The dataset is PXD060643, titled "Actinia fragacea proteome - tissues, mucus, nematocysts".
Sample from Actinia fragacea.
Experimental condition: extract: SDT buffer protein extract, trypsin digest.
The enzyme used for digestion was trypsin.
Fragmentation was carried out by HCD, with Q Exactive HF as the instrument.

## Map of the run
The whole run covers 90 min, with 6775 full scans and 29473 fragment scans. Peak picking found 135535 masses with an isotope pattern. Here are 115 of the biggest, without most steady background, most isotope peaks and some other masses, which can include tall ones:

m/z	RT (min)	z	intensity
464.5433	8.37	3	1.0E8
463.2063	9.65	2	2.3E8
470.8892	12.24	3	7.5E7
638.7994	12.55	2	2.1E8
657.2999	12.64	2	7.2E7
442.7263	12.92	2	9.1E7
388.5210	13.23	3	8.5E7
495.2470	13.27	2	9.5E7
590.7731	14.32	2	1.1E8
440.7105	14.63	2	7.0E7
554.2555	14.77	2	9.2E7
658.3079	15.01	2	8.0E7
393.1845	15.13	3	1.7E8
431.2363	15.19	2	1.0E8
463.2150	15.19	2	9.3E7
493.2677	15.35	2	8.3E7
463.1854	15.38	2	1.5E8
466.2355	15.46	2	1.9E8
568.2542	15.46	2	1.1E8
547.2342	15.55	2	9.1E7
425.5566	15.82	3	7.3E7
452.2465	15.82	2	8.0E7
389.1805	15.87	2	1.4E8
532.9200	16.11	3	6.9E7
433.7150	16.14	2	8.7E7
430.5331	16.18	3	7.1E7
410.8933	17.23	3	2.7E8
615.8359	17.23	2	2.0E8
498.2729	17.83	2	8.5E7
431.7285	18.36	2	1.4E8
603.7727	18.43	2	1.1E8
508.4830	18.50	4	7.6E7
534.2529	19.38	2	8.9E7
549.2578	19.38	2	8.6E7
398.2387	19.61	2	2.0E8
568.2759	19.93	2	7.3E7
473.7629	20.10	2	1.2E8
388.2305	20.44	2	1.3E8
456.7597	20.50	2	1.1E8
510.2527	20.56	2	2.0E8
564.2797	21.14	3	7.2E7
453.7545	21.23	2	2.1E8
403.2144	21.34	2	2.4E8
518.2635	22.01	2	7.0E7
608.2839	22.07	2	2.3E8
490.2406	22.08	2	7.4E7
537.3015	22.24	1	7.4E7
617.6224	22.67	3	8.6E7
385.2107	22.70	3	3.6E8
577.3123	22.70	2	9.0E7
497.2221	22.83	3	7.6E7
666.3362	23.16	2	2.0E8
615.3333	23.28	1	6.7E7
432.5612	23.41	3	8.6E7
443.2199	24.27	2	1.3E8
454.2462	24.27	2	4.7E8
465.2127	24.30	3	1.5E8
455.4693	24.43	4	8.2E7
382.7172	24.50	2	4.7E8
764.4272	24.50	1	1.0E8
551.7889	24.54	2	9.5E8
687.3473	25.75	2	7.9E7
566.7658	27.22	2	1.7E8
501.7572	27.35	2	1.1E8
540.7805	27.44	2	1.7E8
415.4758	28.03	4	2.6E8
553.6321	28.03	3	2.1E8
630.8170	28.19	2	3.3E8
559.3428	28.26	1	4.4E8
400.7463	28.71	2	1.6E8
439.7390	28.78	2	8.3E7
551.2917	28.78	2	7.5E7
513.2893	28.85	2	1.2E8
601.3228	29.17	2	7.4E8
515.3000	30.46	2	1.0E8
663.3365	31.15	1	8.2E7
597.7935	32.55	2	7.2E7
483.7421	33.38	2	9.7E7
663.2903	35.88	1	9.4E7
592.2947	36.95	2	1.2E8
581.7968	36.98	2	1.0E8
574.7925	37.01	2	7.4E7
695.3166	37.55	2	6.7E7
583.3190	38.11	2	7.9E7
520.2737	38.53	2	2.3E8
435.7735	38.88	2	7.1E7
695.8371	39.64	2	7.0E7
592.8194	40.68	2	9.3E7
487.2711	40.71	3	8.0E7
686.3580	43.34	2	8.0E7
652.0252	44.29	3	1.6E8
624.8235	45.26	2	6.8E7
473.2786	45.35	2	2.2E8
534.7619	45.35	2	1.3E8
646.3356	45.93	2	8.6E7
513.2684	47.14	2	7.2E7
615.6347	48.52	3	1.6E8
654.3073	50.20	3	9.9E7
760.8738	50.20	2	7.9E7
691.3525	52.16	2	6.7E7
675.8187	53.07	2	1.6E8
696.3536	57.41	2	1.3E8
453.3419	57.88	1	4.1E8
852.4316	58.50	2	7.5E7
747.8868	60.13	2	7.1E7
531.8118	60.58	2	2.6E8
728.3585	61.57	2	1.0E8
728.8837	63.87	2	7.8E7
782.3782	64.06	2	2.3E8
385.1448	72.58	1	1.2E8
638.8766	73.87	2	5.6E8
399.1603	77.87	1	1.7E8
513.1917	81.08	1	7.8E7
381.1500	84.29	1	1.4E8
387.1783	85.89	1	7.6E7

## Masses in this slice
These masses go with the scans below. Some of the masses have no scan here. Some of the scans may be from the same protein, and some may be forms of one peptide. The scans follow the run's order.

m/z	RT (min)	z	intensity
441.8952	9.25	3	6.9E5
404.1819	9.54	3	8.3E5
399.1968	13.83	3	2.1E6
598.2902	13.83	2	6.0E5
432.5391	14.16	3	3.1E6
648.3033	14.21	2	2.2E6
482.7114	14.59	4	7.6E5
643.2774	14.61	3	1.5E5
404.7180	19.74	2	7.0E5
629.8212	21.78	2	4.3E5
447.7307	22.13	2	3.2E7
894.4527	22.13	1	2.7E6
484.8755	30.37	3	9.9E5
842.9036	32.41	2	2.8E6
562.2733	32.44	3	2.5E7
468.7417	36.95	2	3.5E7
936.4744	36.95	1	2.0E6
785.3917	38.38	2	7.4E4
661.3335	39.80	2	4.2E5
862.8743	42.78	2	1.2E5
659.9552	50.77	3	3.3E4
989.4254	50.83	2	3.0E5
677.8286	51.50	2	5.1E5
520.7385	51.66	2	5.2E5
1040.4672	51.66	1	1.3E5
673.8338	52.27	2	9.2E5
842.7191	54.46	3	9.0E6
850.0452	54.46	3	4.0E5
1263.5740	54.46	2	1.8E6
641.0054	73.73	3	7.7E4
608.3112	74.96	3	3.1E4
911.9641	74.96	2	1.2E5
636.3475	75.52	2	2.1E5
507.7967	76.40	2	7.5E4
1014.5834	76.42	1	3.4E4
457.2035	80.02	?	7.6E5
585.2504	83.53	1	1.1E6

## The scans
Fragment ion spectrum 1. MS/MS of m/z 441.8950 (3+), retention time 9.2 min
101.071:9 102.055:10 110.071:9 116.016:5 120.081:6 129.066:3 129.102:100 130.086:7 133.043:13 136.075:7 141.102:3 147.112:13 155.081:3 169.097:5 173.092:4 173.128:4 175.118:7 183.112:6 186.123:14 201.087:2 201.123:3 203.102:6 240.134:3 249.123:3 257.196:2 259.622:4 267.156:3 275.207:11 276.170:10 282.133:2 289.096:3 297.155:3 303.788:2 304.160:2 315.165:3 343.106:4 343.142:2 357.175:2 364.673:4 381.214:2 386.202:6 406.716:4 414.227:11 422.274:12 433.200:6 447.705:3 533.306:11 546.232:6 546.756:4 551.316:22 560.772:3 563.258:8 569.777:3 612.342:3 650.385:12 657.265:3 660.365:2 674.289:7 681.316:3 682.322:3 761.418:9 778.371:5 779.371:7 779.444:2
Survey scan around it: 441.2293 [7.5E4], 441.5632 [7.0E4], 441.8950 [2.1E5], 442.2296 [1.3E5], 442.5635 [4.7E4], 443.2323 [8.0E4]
Assignments: 101.071 is Q immonium; 102.055 is E immonium; 120.081 is F immonium; 129.102 is y1-H2O; 130.086 is y1-NH3; 133.043 is C(cam) immonium; 147.112 is y1; 169.097 is b2-NH3; 186.123 is b2; 257.196 is y2-H2O; 267.156 is y4-H2O++; 275.207 is y2; 297.155 is b3-H2O; 315.165 is b3; 357.175 is QVE internal; 381.214 is y6-NH3++; 386.202 is b4; 422.274 is y3; 533.306 is y4-H2O; 546.232 is b5; 551.316 is y4; 560.772 is y9-H2O++; 569.777 is y9++; 650.385 is y5; 657.265 is b6-NH3; 674.289 is b6; 761.418 is y6-NH3
Rank 1: GKEAC(cam)QVEFKK (prob. 99%)
Protein: Betaine--homocysteine S-methyltransferase 1-like (LOC116294619, A0A6P8HSE7, Actinia tenebrosa)

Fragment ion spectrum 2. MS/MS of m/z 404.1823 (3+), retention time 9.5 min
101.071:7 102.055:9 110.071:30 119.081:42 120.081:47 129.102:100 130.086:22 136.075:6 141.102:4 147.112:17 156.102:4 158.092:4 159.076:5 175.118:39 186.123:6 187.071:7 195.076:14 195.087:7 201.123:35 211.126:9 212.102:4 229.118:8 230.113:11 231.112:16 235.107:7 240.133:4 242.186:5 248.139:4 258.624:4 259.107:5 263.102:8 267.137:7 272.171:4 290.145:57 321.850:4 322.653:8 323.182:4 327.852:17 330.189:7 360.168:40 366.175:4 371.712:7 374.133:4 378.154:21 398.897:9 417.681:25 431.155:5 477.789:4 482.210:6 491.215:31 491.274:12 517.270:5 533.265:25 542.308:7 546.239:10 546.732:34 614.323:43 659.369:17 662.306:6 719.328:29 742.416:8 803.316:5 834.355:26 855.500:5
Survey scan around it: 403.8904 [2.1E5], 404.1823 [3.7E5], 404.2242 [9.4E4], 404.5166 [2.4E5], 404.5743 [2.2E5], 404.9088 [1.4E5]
Assignments: 136.075 is Y immonium; 158.092 is y1-NH3; 175.118 is y1; 322.653 is y6-H2O++; 360.168 is y7++; 662.306 is b7; 719.328 is b8; 834.355 is b9
Rank 1: SPSYGGLGDDSR (prob. 35%)
Protein: Rootletin-like isoform X2 (LOC116290534, A0A6P8HLA1, Actinia tenebrosa), if the peptide is right

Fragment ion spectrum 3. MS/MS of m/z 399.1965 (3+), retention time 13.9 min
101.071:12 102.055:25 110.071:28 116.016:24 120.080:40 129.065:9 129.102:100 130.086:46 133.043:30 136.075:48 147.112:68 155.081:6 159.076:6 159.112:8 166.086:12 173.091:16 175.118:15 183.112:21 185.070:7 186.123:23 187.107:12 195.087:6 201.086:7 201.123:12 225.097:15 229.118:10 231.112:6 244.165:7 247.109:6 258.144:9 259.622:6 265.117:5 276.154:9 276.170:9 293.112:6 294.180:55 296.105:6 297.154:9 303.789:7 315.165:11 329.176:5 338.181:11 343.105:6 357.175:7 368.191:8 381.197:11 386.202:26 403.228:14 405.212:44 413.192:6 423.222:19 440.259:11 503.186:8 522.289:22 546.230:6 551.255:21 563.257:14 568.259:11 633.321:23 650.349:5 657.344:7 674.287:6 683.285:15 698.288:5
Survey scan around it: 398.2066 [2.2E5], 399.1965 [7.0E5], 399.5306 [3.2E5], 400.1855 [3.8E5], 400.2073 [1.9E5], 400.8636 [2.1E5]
Relative to scan 1, the neutral mass is about 128.10 Da lighter. Recurring here: that scan's b2, b3, b4, b5, b6 and y1. Moved by the same mass: that scan's y3 to 294.180 (y2 here), y4 to 423.222 (y3 here), y5 to 522.289 (y4 here).
Assignments: 101.071 is Q immonium; 102.055 is E immonium; 120.080 is F immonium; 129.102 is y1-H2O; 130.086 is y1-NH3; 133.043 is C(cam) immonium; 147.112 is y1; 186.123 is b2; 276.170 is y2-H2O; 294.180 is y2; 297.154 is b3-H2O; 315.165 is b3; 357.175 is QVE internal; 368.191 is b4-H2O; 386.202 is b4; 405.212 is y3-H2O; 423.222 is y3; 522.289 is y4; 546.230 is b5; 633.321 is y5-NH3; 650.349 is y5; 674.287 is b6
Rank 1: GKEAC(cam)QVEFK (prob. 99%)
Protein: Betaine--homocysteine S-methyltransferase 1-like (LOC116294619, A0A6P8HSE7, Actinia tenebrosa)

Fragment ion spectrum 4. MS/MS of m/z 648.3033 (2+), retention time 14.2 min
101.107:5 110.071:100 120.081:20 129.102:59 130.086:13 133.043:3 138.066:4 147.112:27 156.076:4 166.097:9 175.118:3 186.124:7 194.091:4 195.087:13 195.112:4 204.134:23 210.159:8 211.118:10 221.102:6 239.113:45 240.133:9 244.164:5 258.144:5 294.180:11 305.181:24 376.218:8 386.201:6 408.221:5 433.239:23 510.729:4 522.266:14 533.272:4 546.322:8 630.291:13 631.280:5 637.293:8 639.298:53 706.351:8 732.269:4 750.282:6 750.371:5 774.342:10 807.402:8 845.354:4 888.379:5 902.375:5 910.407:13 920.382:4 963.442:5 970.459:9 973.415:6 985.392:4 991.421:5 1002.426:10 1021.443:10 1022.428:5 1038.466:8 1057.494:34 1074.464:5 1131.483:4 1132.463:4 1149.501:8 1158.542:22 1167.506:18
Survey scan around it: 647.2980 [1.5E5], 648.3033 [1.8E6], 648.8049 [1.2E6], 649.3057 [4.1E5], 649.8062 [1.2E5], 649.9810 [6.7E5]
Assignments: 101.107 is K immonium; 110.071 is H immonium; 129.102 is y1-H2O; 130.086 is y1-NH3; 133.043 is C(cam) immonium; 147.112 is y1; 186.124 is y2-H2O; 204.134 is y2; 211.118 is a2; 221.102 is b2-H2O; 239.113 is b2; 305.181 is y3; 376.218 is y4; 433.239 is y5; 546.322 is y6; 639.298 is parent-H2O++; 706.351 is y7; 732.269 is b6-H2O; 750.282 is b6; 807.402 is y8; 845.354 is b7-H2O; 902.375 is b8-H2O; 920.382 is b8; 970.459 is y9; 973.415 is b9-H2O; 991.421 is b9; 1057.494 is y10; 1074.464 is b10-H2O; 1131.483 is b11-H2O; 1149.501 is b11; 1158.542 is y11
Rank 1: HTSYTC(cam)IGATGK (prob. 99%)
Protein: Xaa-Pro dipeptidase (LOC116293104, A0A6P8HKP6, Actinia tenebrosa)

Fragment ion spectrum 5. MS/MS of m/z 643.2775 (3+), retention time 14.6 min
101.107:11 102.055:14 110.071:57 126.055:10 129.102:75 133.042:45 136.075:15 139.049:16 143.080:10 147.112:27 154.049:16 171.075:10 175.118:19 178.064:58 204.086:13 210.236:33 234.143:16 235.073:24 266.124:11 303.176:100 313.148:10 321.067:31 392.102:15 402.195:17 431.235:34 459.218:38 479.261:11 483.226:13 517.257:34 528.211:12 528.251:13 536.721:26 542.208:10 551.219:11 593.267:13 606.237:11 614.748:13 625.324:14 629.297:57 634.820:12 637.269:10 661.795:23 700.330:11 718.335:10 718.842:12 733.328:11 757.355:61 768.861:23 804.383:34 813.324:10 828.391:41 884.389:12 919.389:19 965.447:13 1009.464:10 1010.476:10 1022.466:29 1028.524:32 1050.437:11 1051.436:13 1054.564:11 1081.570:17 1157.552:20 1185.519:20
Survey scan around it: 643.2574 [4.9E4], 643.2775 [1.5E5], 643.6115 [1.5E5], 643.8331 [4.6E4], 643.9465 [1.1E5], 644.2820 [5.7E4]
Assignments: 110.071 is H immonium; 133.042 is a1; 136.075 is Y immonium; 175.118 is y1; 266.124 is GHA internal; 303.176 is y2; 321.067 is b2; 392.102 is b3; 483.226 is y9++; 593.267 is y11++; 606.237 is b5; 614.748 is b11++; 629.297 is y5; 637.269 is parent-H2O+++; 661.795 is y12++; 700.330 is y6; 718.335 is y13++; 718.842 is y13++ isotope; 757.355 is y7; 768.861 is y14++; 804.383 is y15++; 813.324 is b15++; 828.391 is y8; 884.389 is y16++; 965.447 is y9; 1022.466 is y10; 1185.519 is y11
Rank 1: C(cam)C(cam)ATLHYGHAGAPNDQR (prob. 99%)
Protein: Xaa-Pro dipeptidase (LOC116293104, A0A6P8HKP6, Actinia tenebrosa)
Probably mixed in: SM(ox)MGETDPADSK (2+), giving 147.112 is y1; 234.143 is y2; 235.073 is b2; 517.257 is y5; 733.328 is y7; 919.389 is y9; 1050.437 is y10

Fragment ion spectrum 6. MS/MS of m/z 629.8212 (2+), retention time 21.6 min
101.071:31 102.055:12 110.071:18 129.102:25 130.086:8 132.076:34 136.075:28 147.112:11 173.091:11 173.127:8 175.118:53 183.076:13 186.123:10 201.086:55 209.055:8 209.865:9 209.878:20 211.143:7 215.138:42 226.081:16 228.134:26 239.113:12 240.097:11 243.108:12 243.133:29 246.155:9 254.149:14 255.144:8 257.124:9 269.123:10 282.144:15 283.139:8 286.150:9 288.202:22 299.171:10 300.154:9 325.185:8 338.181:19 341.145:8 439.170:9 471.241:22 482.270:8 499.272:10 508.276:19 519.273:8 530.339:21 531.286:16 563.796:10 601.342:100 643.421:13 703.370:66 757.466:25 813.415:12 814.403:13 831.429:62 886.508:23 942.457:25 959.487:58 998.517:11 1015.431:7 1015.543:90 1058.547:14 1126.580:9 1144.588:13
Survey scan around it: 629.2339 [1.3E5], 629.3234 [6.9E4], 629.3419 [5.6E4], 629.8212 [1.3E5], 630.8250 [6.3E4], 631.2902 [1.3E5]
Assignments: 101.071 is Q immonium; 102.055 is a1; 173.091 is a2; 175.118 is y1; 183.076 is b2-H2O; 201.086 is b2; 282.144 is b3-H2O; 288.202 is y2; 299.171 is AVQ internal; 300.154 is b3; 471.241 is y8-H2O++; 531.286 is y4; 703.370 is y6; 813.415 is y7-H2O; 814.403 is y7-NH3; 831.429 is y7; 942.457 is y8-NH3; 959.487 is y8; 1058.547 is y9
Rank 1: EAVQQTANELR (prob. 99%)
Protein: Rootletin-like isoform X2 (LOC116290534, A0A6P8HLA1, Actinia tenebrosa)

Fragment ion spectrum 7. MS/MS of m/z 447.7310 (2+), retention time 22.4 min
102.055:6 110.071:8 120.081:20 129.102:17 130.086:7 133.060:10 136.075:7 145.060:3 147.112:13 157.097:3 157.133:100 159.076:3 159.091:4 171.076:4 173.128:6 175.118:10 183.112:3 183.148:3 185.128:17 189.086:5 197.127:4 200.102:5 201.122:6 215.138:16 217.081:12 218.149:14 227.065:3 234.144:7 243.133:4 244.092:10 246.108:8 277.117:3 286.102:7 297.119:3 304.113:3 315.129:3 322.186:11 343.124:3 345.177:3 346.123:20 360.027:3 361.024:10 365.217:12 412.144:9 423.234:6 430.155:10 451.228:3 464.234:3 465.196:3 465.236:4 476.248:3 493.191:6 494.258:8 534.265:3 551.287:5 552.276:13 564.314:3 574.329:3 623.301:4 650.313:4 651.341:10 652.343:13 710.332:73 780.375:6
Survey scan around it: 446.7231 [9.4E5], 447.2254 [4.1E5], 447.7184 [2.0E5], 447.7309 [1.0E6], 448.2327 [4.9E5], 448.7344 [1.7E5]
Assignments: 102.055 is E immonium; 120.081 is F immonium; 129.102 is y1-H2O; 130.086 is y1-NH3; 147.112 is y1; 157.133 is a2; 185.128 is b2; 189.086 is SE-CO internal; 201.122 is y2-NH3; 217.081 is SE internal; 218.149 is y2; 277.117 is EF internal; 346.123 is SEE internal; 365.217 is y3; 476.248 is y4-H2O; 493.191 is SEEF internal; 494.258 is y4; 623.301 is y5; 710.332 is y6
Rank 1: AISEEFAK (prob. 99%)
Protein: Betaine--homocysteine S-methyltransferase 1-like (LOC116294619, A0A6P8HSE7, Actinia tenebrosa)

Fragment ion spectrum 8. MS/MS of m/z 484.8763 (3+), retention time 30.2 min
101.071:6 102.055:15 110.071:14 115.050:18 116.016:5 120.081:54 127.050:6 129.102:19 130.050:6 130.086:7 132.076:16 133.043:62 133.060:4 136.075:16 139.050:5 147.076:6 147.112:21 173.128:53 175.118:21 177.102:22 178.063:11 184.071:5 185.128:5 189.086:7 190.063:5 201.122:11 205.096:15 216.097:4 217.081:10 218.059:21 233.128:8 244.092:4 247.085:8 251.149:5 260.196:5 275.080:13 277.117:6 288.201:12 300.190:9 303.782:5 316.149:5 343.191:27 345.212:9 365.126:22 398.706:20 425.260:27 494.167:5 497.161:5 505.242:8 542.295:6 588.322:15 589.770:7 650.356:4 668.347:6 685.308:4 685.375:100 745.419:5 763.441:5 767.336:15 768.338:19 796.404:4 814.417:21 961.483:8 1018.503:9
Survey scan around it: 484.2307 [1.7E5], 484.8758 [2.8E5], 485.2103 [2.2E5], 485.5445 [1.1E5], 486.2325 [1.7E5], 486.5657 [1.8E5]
Assignments: 102.055 is E immonium; 110.071 is H immonium; 115.050 is b2; 120.081 is F immonium; 133.043 is C(cam) immonium; 136.075 is Y immonium; 175.118 is y1; 177.102 is GF-CO internal; 190.063 is GC(cam)-CO internal; 205.096 is GF internal; 218.059 is GC(cam) internal; 247.085 is a3; 251.149 is HI internal; 275.080 is b3; 277.117 is FE internal; 288.201 is y2; 343.191 is y5++; 365.126 is C(cam)GF internal; 398.706 is y6-H2O++; 425.260 is y3; 494.167 is C(cam)GFE internal; 588.322 is y4; 589.770 is y9++; 668.347 is y5-NH3; 685.375 is y5; 796.404 is y6-H2O; 814.417 is y6; 961.483 is y7; 1018.503 is y8
Rank 1: GGC(cam)C(cam)GFEPYHIR (prob. 99%)
Protein: Betaine--homocysteine S-methyltransferase 1-like (LOC116294619, A0A6P8HSE7, Actinia tenebrosa)

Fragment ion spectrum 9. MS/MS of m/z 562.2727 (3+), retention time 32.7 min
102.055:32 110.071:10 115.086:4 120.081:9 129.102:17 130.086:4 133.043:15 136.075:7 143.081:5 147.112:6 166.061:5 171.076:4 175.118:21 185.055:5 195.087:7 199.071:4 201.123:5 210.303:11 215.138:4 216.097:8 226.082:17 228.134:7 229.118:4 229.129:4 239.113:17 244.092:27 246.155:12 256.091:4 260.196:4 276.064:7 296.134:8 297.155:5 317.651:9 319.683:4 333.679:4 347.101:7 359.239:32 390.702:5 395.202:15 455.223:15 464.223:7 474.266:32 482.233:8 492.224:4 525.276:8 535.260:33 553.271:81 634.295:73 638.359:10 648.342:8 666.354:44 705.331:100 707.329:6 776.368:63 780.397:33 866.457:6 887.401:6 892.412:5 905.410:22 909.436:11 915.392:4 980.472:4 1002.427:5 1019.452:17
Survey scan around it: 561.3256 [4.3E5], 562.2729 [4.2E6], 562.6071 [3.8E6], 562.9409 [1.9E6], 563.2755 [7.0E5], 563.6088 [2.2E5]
Assignments: 102.055 is E immonium; 110.071 is H immonium; 115.086 is AA-CO internal; 133.043 is C(cam) immonium; 143.081 is AA internal; 175.118 is y1; 195.087 is HG internal; 201.123 is DI-CO internal; 216.097 is NE-CO internal; 226.082 is NE-H2O internal; 228.134 is IN internal; 229.118 is DI internal; 229.129 is y2-NH3; 239.113 is b2; 244.092 is NE internal; 246.155 is y2; 276.064 is C(cam)D internal; 296.134 is b3; 317.651 is y5++; 333.679 is b7++; 347.101 is AC(cam)D internal; 359.239 is y3; 390.702 is b8++; 395.202 is b4; 455.223 is b9++; 464.223 is b5-H2O; 474.266 is y4; 482.233 is b5; 525.276 is a6; 535.260 is b6-H2O; 553.271 is b6; 634.295 is y5; 638.359 is a7; 648.342 is b7-H2O; 666.354 is b7; 705.331 is y6; 776.368 is y7; 780.397 is b8; 887.401 is y8-H2O; 892.412 is b9-NH3; 905.410 is y8; 909.436 is b9; 980.472 is b10; 1002.427 is y9-NH3; 1019.452 is y9
Rank 1: THGVSAINEAAC(cam)DIAR (prob. 99%)
Protein: Betaine--homocysteine S-methyltransferase 1-like (LOC116294619, A0A6P8HSE7, Actinia tenebrosa)

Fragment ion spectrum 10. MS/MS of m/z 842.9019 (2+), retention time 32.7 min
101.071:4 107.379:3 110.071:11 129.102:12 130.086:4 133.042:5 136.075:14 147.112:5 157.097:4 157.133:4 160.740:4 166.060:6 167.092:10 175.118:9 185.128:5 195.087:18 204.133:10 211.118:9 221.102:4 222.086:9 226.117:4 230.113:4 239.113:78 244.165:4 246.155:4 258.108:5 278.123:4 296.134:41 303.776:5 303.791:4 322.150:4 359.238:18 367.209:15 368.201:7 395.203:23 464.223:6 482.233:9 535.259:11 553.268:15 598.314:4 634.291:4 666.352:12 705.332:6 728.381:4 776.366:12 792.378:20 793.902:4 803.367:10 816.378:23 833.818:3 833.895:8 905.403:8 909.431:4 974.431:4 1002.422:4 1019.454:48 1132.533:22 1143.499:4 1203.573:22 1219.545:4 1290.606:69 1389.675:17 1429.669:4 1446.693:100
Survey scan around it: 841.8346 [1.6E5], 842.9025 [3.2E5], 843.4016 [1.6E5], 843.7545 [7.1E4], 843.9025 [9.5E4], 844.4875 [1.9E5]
Same neutral mass as scan 9, at another charge and at about the same time. The peaks in common include that scan's y1, y2, y3, y5, y6, y7, y8 and y9.
Assignments: 110.071 is H immonium; 129.102 is GV-CO internal; 133.042 is C(cam) immonium; 157.097 is GV internal; 157.133 is AI-CO internal; 167.092 is HG-CO internal; 175.118 is y1; 185.128 is AI internal; 195.087 is HG internal; 211.118 is a2; 221.102 is b2-H2O; 239.113 is b2; 246.155 is y2; 278.123 is b3-H2O; 296.134 is b3; 359.238 is y3; 367.209 is a4; 395.203 is b4; 464.223 is b5-H2O; 482.233 is b5; 535.259 is b6-H2O; 553.268 is b6; 634.291 is y5; 666.352 is b7; 705.332 is y6; 776.366 is y7; 792.378 is y15++; 833.895 is parent-H2O++; 905.403 is y8; 909.431 is b9; 1002.422 is y9-NH3; 1019.454 is y9; 1132.533 is y10; 1203.573 is y11; 1290.606 is y12; 1389.675 is y13; 1429.669 is y14-NH3; 1446.693 is y14
Rank 1: THGVSAINEAAC(cam)DIAR (prob. 99%)
Protein: Betaine--homocysteine S-methyltransferase 1-like (LOC116294619, A0A6P8HSE7, Actinia tenebrosa)

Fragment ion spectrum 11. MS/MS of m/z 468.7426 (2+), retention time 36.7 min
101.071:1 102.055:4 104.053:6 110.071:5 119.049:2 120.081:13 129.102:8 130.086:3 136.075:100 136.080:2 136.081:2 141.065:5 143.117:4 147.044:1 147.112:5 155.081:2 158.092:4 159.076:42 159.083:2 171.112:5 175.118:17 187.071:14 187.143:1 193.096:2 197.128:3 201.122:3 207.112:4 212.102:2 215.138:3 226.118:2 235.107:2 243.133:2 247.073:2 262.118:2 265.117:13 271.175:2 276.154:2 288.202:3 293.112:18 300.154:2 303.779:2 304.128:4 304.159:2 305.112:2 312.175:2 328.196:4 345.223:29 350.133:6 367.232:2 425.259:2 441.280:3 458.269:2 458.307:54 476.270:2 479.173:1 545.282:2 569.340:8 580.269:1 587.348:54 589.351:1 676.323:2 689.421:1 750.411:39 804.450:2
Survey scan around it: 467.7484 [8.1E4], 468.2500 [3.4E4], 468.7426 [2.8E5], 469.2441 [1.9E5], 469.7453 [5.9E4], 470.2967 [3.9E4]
Assignments: 102.055 is E immonium; 136.075 is Y immonium; 143.117 is IG-CO internal; 158.092 is y1-NH3; 159.076 is a2; 171.112 is IG internal; 175.118 is y1; 187.071 is b2; 207.112 is AY-CO internal; 215.138 is EI-CO internal; 235.107 is AY internal; 243.133 is EI internal; 265.117 is YE-CO internal; 271.175 is y2-NH3; 288.202 is y2; 293.112 is YE internal; 300.154 is EIG internal; 328.196 is y3-NH3; 345.223 is y3; 350.133 is b3; 441.280 is y4-NH3; 458.307 is y4; 479.173 is b4; 569.340 is y5-H2O; 587.348 is y5; 750.411 is y6
Rank 1: DAYEIGIR (prob. 99%)
Protein: Betaine--homocysteine S-methyltransferase 1-like (LOC116294619, A0A6P8HSE7, Actinia tenebrosa)

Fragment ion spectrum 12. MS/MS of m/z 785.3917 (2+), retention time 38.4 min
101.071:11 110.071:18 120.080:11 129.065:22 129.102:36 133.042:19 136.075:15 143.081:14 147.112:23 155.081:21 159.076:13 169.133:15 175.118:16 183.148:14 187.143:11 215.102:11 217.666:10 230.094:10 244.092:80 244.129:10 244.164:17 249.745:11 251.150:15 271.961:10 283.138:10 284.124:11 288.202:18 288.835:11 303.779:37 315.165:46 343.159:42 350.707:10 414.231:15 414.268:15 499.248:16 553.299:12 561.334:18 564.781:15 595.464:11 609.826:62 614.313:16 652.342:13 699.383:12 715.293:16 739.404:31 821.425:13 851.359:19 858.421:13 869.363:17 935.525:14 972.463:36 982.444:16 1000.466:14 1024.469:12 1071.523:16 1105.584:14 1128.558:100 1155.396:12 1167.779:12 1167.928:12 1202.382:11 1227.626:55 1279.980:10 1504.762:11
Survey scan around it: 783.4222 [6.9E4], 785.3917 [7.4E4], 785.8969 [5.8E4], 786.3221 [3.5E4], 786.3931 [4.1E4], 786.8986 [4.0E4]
Assignments: 101.071 is a2; 110.071 is H immonium; 120.080 is F immonium; 129.065 is b2; 129.102 is y1-H2O; 133.042 is C(cam) immonium; 147.112 is y1; 244.092 is b3; 315.165 is a4; 343.159 is b4; 414.268 is y4; 499.248 is b6; 561.334 is y5; 564.781 is y10++; 614.313 is y11++; 858.421 is y7; 972.463 is y8; 1071.523 is y9; 1128.558 is y10; 1227.626 is y11
Rank 1: GADVVGVNC(cam)HFGPIK (prob. 99%)
Protein: Betaine--homocysteine S-methyltransferase 1-like (LOC116294619, A0A6P8HSE7, Actinia tenebrosa)

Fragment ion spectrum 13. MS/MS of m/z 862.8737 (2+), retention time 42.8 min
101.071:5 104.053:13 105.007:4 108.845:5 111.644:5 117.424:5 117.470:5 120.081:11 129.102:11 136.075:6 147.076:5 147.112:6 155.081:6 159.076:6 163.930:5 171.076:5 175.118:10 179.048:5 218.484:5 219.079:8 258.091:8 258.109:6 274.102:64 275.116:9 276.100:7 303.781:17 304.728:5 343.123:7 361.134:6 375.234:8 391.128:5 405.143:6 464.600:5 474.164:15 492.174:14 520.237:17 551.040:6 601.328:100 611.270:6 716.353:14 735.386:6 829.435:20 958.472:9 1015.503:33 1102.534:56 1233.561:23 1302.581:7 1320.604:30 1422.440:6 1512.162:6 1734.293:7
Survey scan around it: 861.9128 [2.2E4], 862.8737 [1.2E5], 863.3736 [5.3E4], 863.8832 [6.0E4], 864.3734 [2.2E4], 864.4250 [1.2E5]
Assignments: 104.053 is M immonium; 159.076 is b2; 175.118 is y1; 219.079 is MS internal; 258.091 is MSG-H2O internal; 274.102 is b3; 276.100 is MSG internal; 375.234 is y3; 391.128 is GDMS internal; 405.143 is b4; 474.164 is b5-H2O; 492.174 is b5; 601.328 is y5; 716.353 is y6; 829.435 is y7; 958.472 is y8; 1015.503 is y9; 1102.534 is y10; 1233.561 is y11; 1302.581 is y12-H2O; 1320.604 is y12
Rank 1: TGDMSMSGEIDPETVR (prob. 99%)
Protein: Rootletin-like isoform X2 (LOC116290534, A0A6P8HLA1, Actinia tenebrosa)

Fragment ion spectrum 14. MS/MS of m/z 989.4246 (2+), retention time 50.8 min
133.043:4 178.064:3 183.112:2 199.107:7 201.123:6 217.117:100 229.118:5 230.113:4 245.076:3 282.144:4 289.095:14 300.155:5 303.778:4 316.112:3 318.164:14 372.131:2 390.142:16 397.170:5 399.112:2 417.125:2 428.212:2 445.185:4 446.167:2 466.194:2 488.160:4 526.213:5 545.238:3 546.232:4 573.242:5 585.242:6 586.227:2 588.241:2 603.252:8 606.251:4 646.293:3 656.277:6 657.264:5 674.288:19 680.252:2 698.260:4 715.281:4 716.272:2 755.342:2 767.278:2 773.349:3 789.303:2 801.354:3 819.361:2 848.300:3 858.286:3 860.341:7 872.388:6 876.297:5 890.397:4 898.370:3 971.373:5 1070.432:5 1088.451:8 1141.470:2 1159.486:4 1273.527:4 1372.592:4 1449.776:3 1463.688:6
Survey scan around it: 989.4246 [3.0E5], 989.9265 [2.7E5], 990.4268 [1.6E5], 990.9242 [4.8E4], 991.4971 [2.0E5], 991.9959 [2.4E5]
Assignments: 133.043 is C(cam) immonium; 199.107 is y2-H2O; 201.123 is a2; 217.117 is y2; 229.118 is b2; 230.113 is QT internal; 245.076 is DE internal; 282.144 is b3-H2O; 289.095 is C(cam)Q internal; 300.155 is b3; 316.112 is ADE internal; 318.164 is y3; 372.131 is C(cam)QT-H2O internal; 390.142 is C(cam)QT internal; 397.170 is b4-H2O; 417.125 is DEGD internal; 428.212 is y4-H2O; 445.185 is GVC(cam)Q internal; 446.167 is GDC(cam)L internal; 526.213 is b5-H2O; 588.241 is y5-H2O; 606.251 is y5; 698.260 is b7-H2O; 716.272 is b7; 801.354 is y8-H2O; 819.361 is y8; 848.300 is a8; 858.286 is b8-H2O; 872.388 is y9-H2O; 876.297 is b8; 890.397 is y9; 971.373 is b9-H2O; 1070.432 is b10-H2O; 1088.451 is b10; 1141.470 is b11-H2O; 1159.486 is b11; 1273.527 is b13; 1372.592 is b14
Rank 1: EVADEGDC(cam)LVAGGVC(cam)QTPT (prob. 99%)
Protein: Betaine--homocysteine S-methyltransferase 1-like (LOC116294619, A0A6P8HSE7, Actinia tenebrosa)

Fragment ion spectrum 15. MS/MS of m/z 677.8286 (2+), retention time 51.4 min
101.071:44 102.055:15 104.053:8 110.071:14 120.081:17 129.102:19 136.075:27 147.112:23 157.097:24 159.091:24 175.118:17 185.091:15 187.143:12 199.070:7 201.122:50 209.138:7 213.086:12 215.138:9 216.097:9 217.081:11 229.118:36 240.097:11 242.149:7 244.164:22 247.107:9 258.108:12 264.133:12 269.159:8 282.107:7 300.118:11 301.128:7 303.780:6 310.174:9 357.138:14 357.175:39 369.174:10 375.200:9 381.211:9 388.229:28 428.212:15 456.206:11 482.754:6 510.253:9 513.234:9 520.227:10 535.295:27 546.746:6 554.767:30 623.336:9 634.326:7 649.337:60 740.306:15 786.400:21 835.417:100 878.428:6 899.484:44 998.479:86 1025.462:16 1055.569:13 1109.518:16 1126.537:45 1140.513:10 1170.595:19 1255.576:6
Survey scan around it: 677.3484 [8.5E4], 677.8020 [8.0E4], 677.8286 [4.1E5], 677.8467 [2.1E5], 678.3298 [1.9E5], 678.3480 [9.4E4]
Assignments: 101.071 is Q immonium; 102.055 is E immonium; 120.081 is F immonium; 129.102 is GV-CO internal; 136.075 is Y immonium; 157.097 is GV internal; 159.091 is W immonium; 175.118 is y1; 201.122 is a2; 229.118 is b2; 240.097 is EQ-H2O internal; 258.108 is EQ internal; 301.128 is WN internal; 357.175 is b3; 388.229 is y4; 535.295 is y5; 649.337 is y6; 835.417 is y7; 998.479 is y8; 1109.518 is y9-NH3; 1126.537 is y9; 1255.576 is y10
Rank 1: VEQYWNFGGVR (prob. 99%)
Protein: Xaa-Pro dipeptidase (LOC116293104, A0A6P8HKP6, Actinia tenebrosa)

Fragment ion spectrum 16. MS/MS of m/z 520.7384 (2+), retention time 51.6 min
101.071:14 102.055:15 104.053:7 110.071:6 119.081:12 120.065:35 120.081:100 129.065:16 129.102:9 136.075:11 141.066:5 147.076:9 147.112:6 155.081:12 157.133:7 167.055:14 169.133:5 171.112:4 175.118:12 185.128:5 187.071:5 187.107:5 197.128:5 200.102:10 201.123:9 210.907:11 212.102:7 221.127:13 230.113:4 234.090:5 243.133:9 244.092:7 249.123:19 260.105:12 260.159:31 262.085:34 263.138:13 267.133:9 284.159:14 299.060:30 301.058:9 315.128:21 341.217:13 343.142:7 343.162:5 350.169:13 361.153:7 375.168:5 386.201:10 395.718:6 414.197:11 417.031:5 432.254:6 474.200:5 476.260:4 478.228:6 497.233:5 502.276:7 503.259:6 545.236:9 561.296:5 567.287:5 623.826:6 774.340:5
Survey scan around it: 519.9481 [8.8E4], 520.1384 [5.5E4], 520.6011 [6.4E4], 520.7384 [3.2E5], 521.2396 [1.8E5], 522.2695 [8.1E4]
Assignments: 101.071 is a2; 102.055 is y1-H2O; 104.053 is M immonium; 120.065 is y1; 120.081 is F immonium; 129.065 is b2; 200.102 is b3; 244.092 is GAD internal; 249.123 is y2-H2O; 267.133 is y2; 315.128 is b4; 343.142 is MQT-H2O internal; 343.162 is GADV internal; 350.169 is y3-H2O; 361.153 is MQT internal; 386.201 is a5; 414.197 is b5; 474.200 is DVMQ internal; 478.228 is y4-H2O; 545.236 is b6; 774.340 is b8
Rank 1: AGADVMQTFT (prob. 99%)
Protein: Betaine--homocysteine S-methyltransferase 1-like (LOC116294619, A0A6P8HSE7, Actinia tenebrosa)

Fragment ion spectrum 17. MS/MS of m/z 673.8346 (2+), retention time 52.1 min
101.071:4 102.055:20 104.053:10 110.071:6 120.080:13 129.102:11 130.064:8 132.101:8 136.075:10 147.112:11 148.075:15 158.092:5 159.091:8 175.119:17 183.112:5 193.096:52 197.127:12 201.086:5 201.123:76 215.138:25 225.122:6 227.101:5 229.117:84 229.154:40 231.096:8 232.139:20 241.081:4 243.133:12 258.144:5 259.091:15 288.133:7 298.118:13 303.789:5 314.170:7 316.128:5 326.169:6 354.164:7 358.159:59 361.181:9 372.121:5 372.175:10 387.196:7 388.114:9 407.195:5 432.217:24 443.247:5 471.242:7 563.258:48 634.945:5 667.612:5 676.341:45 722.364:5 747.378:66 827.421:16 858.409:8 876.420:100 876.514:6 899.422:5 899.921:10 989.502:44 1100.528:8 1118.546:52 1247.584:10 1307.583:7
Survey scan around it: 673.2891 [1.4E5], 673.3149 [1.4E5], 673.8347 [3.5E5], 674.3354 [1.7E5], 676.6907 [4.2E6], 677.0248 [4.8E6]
Assignments: 102.055 is E immonium; 104.053 is M immonium; 158.092 is y1-NH3; 175.119 is y1; 201.086 is EA internal; 201.123 is a2; 215.138 is EI-CO internal; 225.122 is EI-H2O internal; 229.117 is b2; 231.096 is EE-CO internal; 232.139 is y2; 241.081 is EE-H2O internal; 243.133 is EI internal; 259.091 is EE internal; 314.170 is IEA internal; 354.164 is EEI-H2O internal; 358.159 is b3; 361.181 is y3; 372.175 is EEI internal; 432.217 is y4; 443.247 is a4; 471.242 is b4; 563.258 is y5; 676.341 is y6; 747.378 is y7; 858.409 is y8-H2O; 876.420 is y8; 989.502 is y9; 1100.528 is y10-H2O; 1118.546 is y10; 1247.584 is y11
Rank 1: VEEIEALMAEGR (prob. 99%)
Protein: Xaa-Pro dipeptidase (LOC116293104, A0A6P8HKP6, Actinia tenebrosa)

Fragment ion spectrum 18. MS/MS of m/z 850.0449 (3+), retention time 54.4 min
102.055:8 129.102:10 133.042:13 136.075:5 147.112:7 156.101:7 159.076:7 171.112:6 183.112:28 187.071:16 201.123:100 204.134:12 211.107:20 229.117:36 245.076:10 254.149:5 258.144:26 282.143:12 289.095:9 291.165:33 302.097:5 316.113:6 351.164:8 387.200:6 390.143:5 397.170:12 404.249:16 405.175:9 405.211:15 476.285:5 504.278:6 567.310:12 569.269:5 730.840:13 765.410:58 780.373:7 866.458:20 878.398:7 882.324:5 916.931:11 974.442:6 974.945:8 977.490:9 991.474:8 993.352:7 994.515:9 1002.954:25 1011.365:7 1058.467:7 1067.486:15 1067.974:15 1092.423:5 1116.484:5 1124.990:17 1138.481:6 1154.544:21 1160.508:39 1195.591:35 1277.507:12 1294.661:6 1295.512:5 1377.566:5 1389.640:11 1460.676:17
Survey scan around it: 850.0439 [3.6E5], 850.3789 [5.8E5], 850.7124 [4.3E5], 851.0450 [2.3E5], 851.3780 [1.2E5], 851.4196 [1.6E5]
Assignments: no ion series assigned
Rank 1: no confident match

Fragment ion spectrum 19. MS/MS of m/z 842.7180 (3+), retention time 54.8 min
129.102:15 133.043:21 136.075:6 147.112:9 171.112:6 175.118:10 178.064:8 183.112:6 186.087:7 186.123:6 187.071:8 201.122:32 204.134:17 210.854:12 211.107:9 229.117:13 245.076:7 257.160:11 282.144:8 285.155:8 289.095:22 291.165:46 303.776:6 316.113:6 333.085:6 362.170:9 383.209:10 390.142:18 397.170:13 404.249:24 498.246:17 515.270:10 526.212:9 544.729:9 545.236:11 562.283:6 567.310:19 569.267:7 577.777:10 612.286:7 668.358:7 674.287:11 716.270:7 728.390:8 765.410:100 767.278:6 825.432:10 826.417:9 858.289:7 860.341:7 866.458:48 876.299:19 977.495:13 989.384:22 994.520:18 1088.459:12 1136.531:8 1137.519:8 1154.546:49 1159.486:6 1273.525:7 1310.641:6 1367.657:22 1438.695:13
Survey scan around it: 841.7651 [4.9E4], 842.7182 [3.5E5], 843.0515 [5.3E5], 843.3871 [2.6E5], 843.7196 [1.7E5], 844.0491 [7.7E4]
Relative to scan 14, the neutral mass is about 548.30 Da heavier. Recurring here: that scan's b2, b7, b8, b10, b11 and b13. Moved by the same mass: scan 14's y2 to 765.410 (y7 here), y3 to 866.458 (y8 here), y5 to 1154.546 (y10 here), y8 to 1367.657 (y13 here), y9 to 1438.695 (y14 here).
Assignments: 129.102 is y1-H2O; 133.043 is C(cam) immonium; 136.075 is Y immonium; 147.112 is y1; 171.112 is VA internal; 186.087 is AGG internal; 186.123 is y2-H2O; 187.071 is AD internal; 201.122 is a2; 204.134 is y2; 211.107 is b2-H2O; 229.117 is b2; 245.076 is DE internal; 282.144 is b3-H2O; 285.155 is VAGG internal; 289.095 is C(cam)Q internal; 291.165 is y3; 316.113 is ADE internal; 333.085 is GDC(cam) internal; 362.170 is PTY internal; 383.209 is y7++; 390.142 is C(cam)QT internal; 397.170 is b4-H2O; 404.249 is y4; 526.212 is b5-H2O; 562.283 is PTYLS internal; 567.310 is y5; 569.267 is y10-NH3++; 577.777 is y10++; 668.358 is y6; 716.270 is b7; 765.410 is y7; 858.289 is b8-H2O; 866.458 is y8; 876.299 is b8; 977.495 is y9-NH3; 989.384 is b9; 994.520 is y9; 1088.459 is b10; 1136.531 is y10-H2O; 1137.519 is y10-NH3; 1154.546 is y10; 1159.486 is b11; 1273.525 is b13; 1310.641 is y12; 1367.657 is y13; 1438.695 is y14
Rank 1: EVADEGDC(cam)LVAGGVC(cam)QTPTYLSGK (prob. 99%)
Protein: Betaine--homocysteine S-methyltransferase 1-like (LOC116294619, A0A6P8HSE7, Actinia tenebrosa)

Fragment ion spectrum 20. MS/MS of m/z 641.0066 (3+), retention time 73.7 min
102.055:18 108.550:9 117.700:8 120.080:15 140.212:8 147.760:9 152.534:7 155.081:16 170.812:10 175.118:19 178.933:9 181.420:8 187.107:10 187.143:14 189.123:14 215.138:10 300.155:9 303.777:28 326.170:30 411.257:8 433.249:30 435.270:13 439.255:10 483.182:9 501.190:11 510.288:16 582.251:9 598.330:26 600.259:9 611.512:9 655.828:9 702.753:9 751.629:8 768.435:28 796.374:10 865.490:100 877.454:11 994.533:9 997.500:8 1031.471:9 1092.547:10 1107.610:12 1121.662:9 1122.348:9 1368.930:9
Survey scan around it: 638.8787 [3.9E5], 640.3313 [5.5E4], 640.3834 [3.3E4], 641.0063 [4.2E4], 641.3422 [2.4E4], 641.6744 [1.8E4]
Assignments: 102.055 is a1; 120.080 is F immonium; 155.081 is PG internal; 175.118 is y1; 187.143 is LT-CO internal; 215.138 is LT internal; 433.249 is y7++; 435.270 is y3; 483.182 is b4-H2O; 501.190 is b4; 582.251 is b5-H2O; 598.330 is y4; 600.259 is b5; 768.435 is y6; 796.374 is b7-H2O; 865.490 is y7; 994.533 is y8; 1107.610 is y9
Rank 1: EENQVLTIEPGIYFIR (prob. 99%)
Protein: Xaa-Pro dipeptidase (LOC116293104, A0A6P8HKP6, Actinia tenebrosa)

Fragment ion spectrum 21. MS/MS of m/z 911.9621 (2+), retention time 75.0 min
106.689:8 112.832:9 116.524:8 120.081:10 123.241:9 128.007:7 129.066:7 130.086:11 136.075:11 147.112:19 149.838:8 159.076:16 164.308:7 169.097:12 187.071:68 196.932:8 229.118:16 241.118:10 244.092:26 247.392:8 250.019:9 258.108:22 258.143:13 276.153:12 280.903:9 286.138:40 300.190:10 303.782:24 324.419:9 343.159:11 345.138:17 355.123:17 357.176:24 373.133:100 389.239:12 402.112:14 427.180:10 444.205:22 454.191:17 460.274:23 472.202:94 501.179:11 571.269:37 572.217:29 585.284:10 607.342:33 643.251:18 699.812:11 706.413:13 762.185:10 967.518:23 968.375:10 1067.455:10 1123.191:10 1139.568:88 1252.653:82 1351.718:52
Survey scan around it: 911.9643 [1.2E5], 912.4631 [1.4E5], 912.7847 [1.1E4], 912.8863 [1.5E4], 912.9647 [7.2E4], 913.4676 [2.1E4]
Assignments: 120.081 is F immonium; 129.066 is AG internal; 130.086 is y1-NH3; 147.112 is y1; 159.076 is a2; 187.071 is b2; 229.118 is EV internal; 244.092 is b3; 258.108 is AGE internal; 258.143 is y2-H2O; 276.153 is y2; 286.138 is GEV internal; 343.159 is IGDG internal; 345.138 is a4; 355.123 is b4-H2O; 357.176 is AGEV internal; 373.133 is b4; 389.239 is y3; 444.205 is a5; 454.191 is b5-H2O; 460.274 is y4; 472.202 is b5; 571.269 is b6; 607.342 is y5; 706.413 is y6; 967.518 is y9; 1139.568 is y11; 1252.653 is y12; 1351.718 is y13
Rank 1: DAGEVVIGDGGFVFALEK (prob. 99%)
Protein: Betaine--homocysteine S-methyltransferase 1-like (LOC116294619, A0A6P8HSE7, Actinia tenebrosa)

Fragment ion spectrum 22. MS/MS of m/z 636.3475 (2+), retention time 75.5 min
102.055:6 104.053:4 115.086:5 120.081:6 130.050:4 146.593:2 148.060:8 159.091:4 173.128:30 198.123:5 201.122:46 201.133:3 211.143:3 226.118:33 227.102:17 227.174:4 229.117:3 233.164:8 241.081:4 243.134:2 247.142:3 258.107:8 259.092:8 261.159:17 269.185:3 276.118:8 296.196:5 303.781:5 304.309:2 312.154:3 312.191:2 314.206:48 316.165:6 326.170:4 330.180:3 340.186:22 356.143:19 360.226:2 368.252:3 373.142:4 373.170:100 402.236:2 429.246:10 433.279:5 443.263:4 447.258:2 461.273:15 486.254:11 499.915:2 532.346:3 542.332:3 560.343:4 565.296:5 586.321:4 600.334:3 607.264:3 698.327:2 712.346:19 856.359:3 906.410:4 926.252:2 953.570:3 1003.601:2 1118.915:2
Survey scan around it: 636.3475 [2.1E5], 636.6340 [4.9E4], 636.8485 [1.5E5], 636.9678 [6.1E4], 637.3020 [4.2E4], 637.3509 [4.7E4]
Assignments: 102.055 is E immonium; 120.081 is F immonium; 130.050 is y1-H2O; 148.060 is y1; 173.128 is a2; 198.123 is PQ-CO internal; 201.122 is b2; 211.143 is LP internal; 226.118 is PQ internal; 227.102 is PE internal; 227.174 is IL internal; 233.164 is LF-CO internal; 243.134 is EL internal; 247.142 is FV internal; 258.107 is y2-H2O; 259.092 is y2-NH3; 261.159 is LF internal; 276.118 is y2; 296.196 is b3-H2O; 314.206 is b3; 326.170 is VPE internal; 340.186 is PEL internal; 356.143 is y3-NH3; 360.226 is LFV internal; 373.170 is y3; 433.279 is a4; 443.263 is b4-H2O; 461.273 is b4; 486.254 is y4; 532.346 is a5; 542.332 is b5-H2O; 560.343 is b5; 565.296 is PELPQ internal; 712.346 is y6
Rank 1: SILFVPELPQE (prob. 99%)
Protein: Xaa-Pro dipeptidase (LOC116293104, A0A6P8HKP6, Actinia tenebrosa)

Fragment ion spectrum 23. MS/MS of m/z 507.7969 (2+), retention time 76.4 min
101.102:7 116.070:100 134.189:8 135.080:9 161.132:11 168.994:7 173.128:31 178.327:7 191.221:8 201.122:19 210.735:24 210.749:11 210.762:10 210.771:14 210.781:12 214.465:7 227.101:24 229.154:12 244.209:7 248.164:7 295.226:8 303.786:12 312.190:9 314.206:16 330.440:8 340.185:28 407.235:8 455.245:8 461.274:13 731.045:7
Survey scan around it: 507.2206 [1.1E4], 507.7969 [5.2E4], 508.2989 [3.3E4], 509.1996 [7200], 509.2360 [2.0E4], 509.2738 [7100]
Relative to scan 22, the neutral mass is about 257.10 Da lighter. Shared peaks include scan 22's b2, b3 and b4. Shifted by that mass: that scan's y3 to 116.070 (y1 here), y4 to 229.154 (y2 here), y6 to 455.245 (y4 here).
Assignments: 116.070 is y1; 173.128 is a2; 201.122 is b2; 227.101 is PE internal; 229.154 is y2; 314.206 is b3; 340.185 is y3-H2O; 455.245 is y4; 461.274 is b4
Rank 1: SILFVPELP (prob. 99%)
Protein: Xaa-Pro dipeptidase (LOC116293104, A0A6P8HKP6, Actinia tenebrosa)

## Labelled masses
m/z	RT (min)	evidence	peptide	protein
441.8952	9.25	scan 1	GKEAC(cam)QVEFKK	Betaine--homocysteine S-methyltransferase 1-like (A0A6P8HSE7)
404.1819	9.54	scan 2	SPSYGGLGDDSR (only a guess)	Rootletin-like isoform X2 (A0A6P8HLA1), if the peptide is right
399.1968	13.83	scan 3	GKEAC(cam)QVEFK	Betaine--homocysteine S-methyltransferase 1-like (A0A6P8HSE7)
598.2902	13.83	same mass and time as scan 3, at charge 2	GKEAC(cam)QVEFK	Betaine--homocysteine S-methyltransferase 1-like (A0A6P8HSE7)
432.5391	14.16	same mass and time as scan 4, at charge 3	HTSYTC(cam)IGATGK	Xaa-Pro dipeptidase (A0A6P8HKP6)
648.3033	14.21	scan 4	HTSYTC(cam)IGATGK	Xaa-Pro dipeptidase (A0A6P8HKP6)
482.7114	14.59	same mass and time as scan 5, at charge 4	C(cam)C(cam)ATLHYGHAGAPNDQR	Xaa-Pro dipeptidase (A0A6P8HKP6)
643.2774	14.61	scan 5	C(cam)C(cam)ATLHYGHAGAPNDQR	Xaa-Pro dipeptidase (A0A6P8HKP6)
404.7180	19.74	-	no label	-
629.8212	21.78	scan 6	EAVQQTANELR	Rootletin-like isoform X2 (A0A6P8HLA1)
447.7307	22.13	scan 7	AISEEFAK	Betaine--homocysteine S-methyltransferase 1-like (A0A6P8HSE7)
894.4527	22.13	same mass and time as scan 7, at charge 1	AISEEFAK	Betaine--homocysteine S-methyltransferase 1-like (A0A6P8HSE7)
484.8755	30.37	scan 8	GGC(cam)C(cam)GFEPYHIR	Betaine--homocysteine S-methyltransferase 1-like (A0A6P8HSE7)
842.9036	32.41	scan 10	THGVSAINEAAC(cam)DIAR	Betaine--homocysteine S-methyltransferase 1-like (A0A6P8HSE7)
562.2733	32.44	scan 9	THGVSAINEAAC(cam)DIAR	Betaine--homocysteine S-methyltransferase 1-like (A0A6P8HSE7)
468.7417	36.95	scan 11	DAYEIGIR	Betaine--homocysteine S-methyltransferase 1-like (A0A6P8HSE7)
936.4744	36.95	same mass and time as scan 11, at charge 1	DAYEIGIR	Betaine--homocysteine S-methyltransferase 1-like (A0A6P8HSE7)
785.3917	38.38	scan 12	GADVVGVNC(cam)HFGPIK	Betaine--homocysteine S-methyltransferase 1-like (A0A6P8HSE7)
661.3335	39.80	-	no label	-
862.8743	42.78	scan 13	TGDMSMSGEIDPETVR	Rootletin-like isoform X2 (A0A6P8HLA1)
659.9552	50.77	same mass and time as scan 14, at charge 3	EVADEGDC(cam)LVAGGVC(cam)QTPT	Betaine--homocysteine S-methyltransferase 1-like (A0A6P8HSE7)
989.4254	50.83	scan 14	EVADEGDC(cam)LVAGGVC(cam)QTPT	Betaine--homocysteine S-methyltransferase 1-like (A0A6P8HSE7)
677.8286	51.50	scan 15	VEQYWNFGGVR	Xaa-Pro dipeptidase (A0A6P8HKP6)
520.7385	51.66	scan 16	AGADVMQTFT	Betaine--homocysteine S-methyltransferase 1-like (A0A6P8HSE7)
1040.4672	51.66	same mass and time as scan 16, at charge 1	AGADVMQTFT	Betaine--homocysteine S-methyltransferase 1-like (A0A6P8HSE7)
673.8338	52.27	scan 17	VEEIEALMAEGR	Xaa-Pro dipeptidase (A0A6P8HKP6)
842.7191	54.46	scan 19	EVADEGDC(cam)LVAGGVC(cam)QTPTYLSGK	Betaine--homocysteine S-methyltransferase 1-like (A0A6P8HSE7)
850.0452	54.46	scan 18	no label	-
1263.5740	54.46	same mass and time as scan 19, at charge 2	EVADEGDC(cam)LVAGGVC(cam)QTPTYLSGK	Betaine--homocysteine S-methyltransferase 1-like (A0A6P8HSE7)
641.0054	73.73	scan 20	EENQVLTIEPGIYFIR	Xaa-Pro dipeptidase (A0A6P8HKP6)
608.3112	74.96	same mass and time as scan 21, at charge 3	DAGEVVIGDGGFVFALEK	Betaine--homocysteine S-methyltransferase 1-like (A0A6P8HSE7)
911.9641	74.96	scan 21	DAGEVVIGDGGFVFALEK	Betaine--homocysteine S-methyltransferase 1-like (A0A6P8HSE7)
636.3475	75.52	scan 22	SILFVPELPQE	Xaa-Pro dipeptidase (A0A6P8HKP6)
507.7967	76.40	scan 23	SILFVPELP	Xaa-Pro dipeptidase (A0A6P8HKP6)
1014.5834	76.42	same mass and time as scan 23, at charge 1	SILFVPELP	Xaa-Pro dipeptidase (A0A6P8HKP6)
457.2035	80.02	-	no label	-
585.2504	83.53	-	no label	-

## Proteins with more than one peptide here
- Scans 1, 3, 7, 8, 9, 10, 11, 12, 14, 16, 19 and 21: 11 peptides of Betaine--homocysteine S-methyltransferase 1-like (LOC116294619, A0A6P8HSE7, Actinia tenebrosa). These scans cover residues 12-29, 60-69, 87-137, 203-217, 281-288 and 291-310 of its 404 residues.
- Scans 4, 5, 15, 17, 20, 22 and 23: 7 peptides of Xaa-Pro dipeptidase (LOC116293104, A0A6P8HKP6, Actinia tenebrosa). These scans cover residues 92-102, 237-265, 403-418, 439-449 and 471-482 of its 495 residues.
- Scans 6 and 13: 2 peptides of Rootletin-like isoform X2 (LOC116290534, A0A6P8HLA1, Actinia tenebrosa). These scans cover residues 1242-1252 and 1535-1550 of its 2150 residues. Scan 2 may belong here too.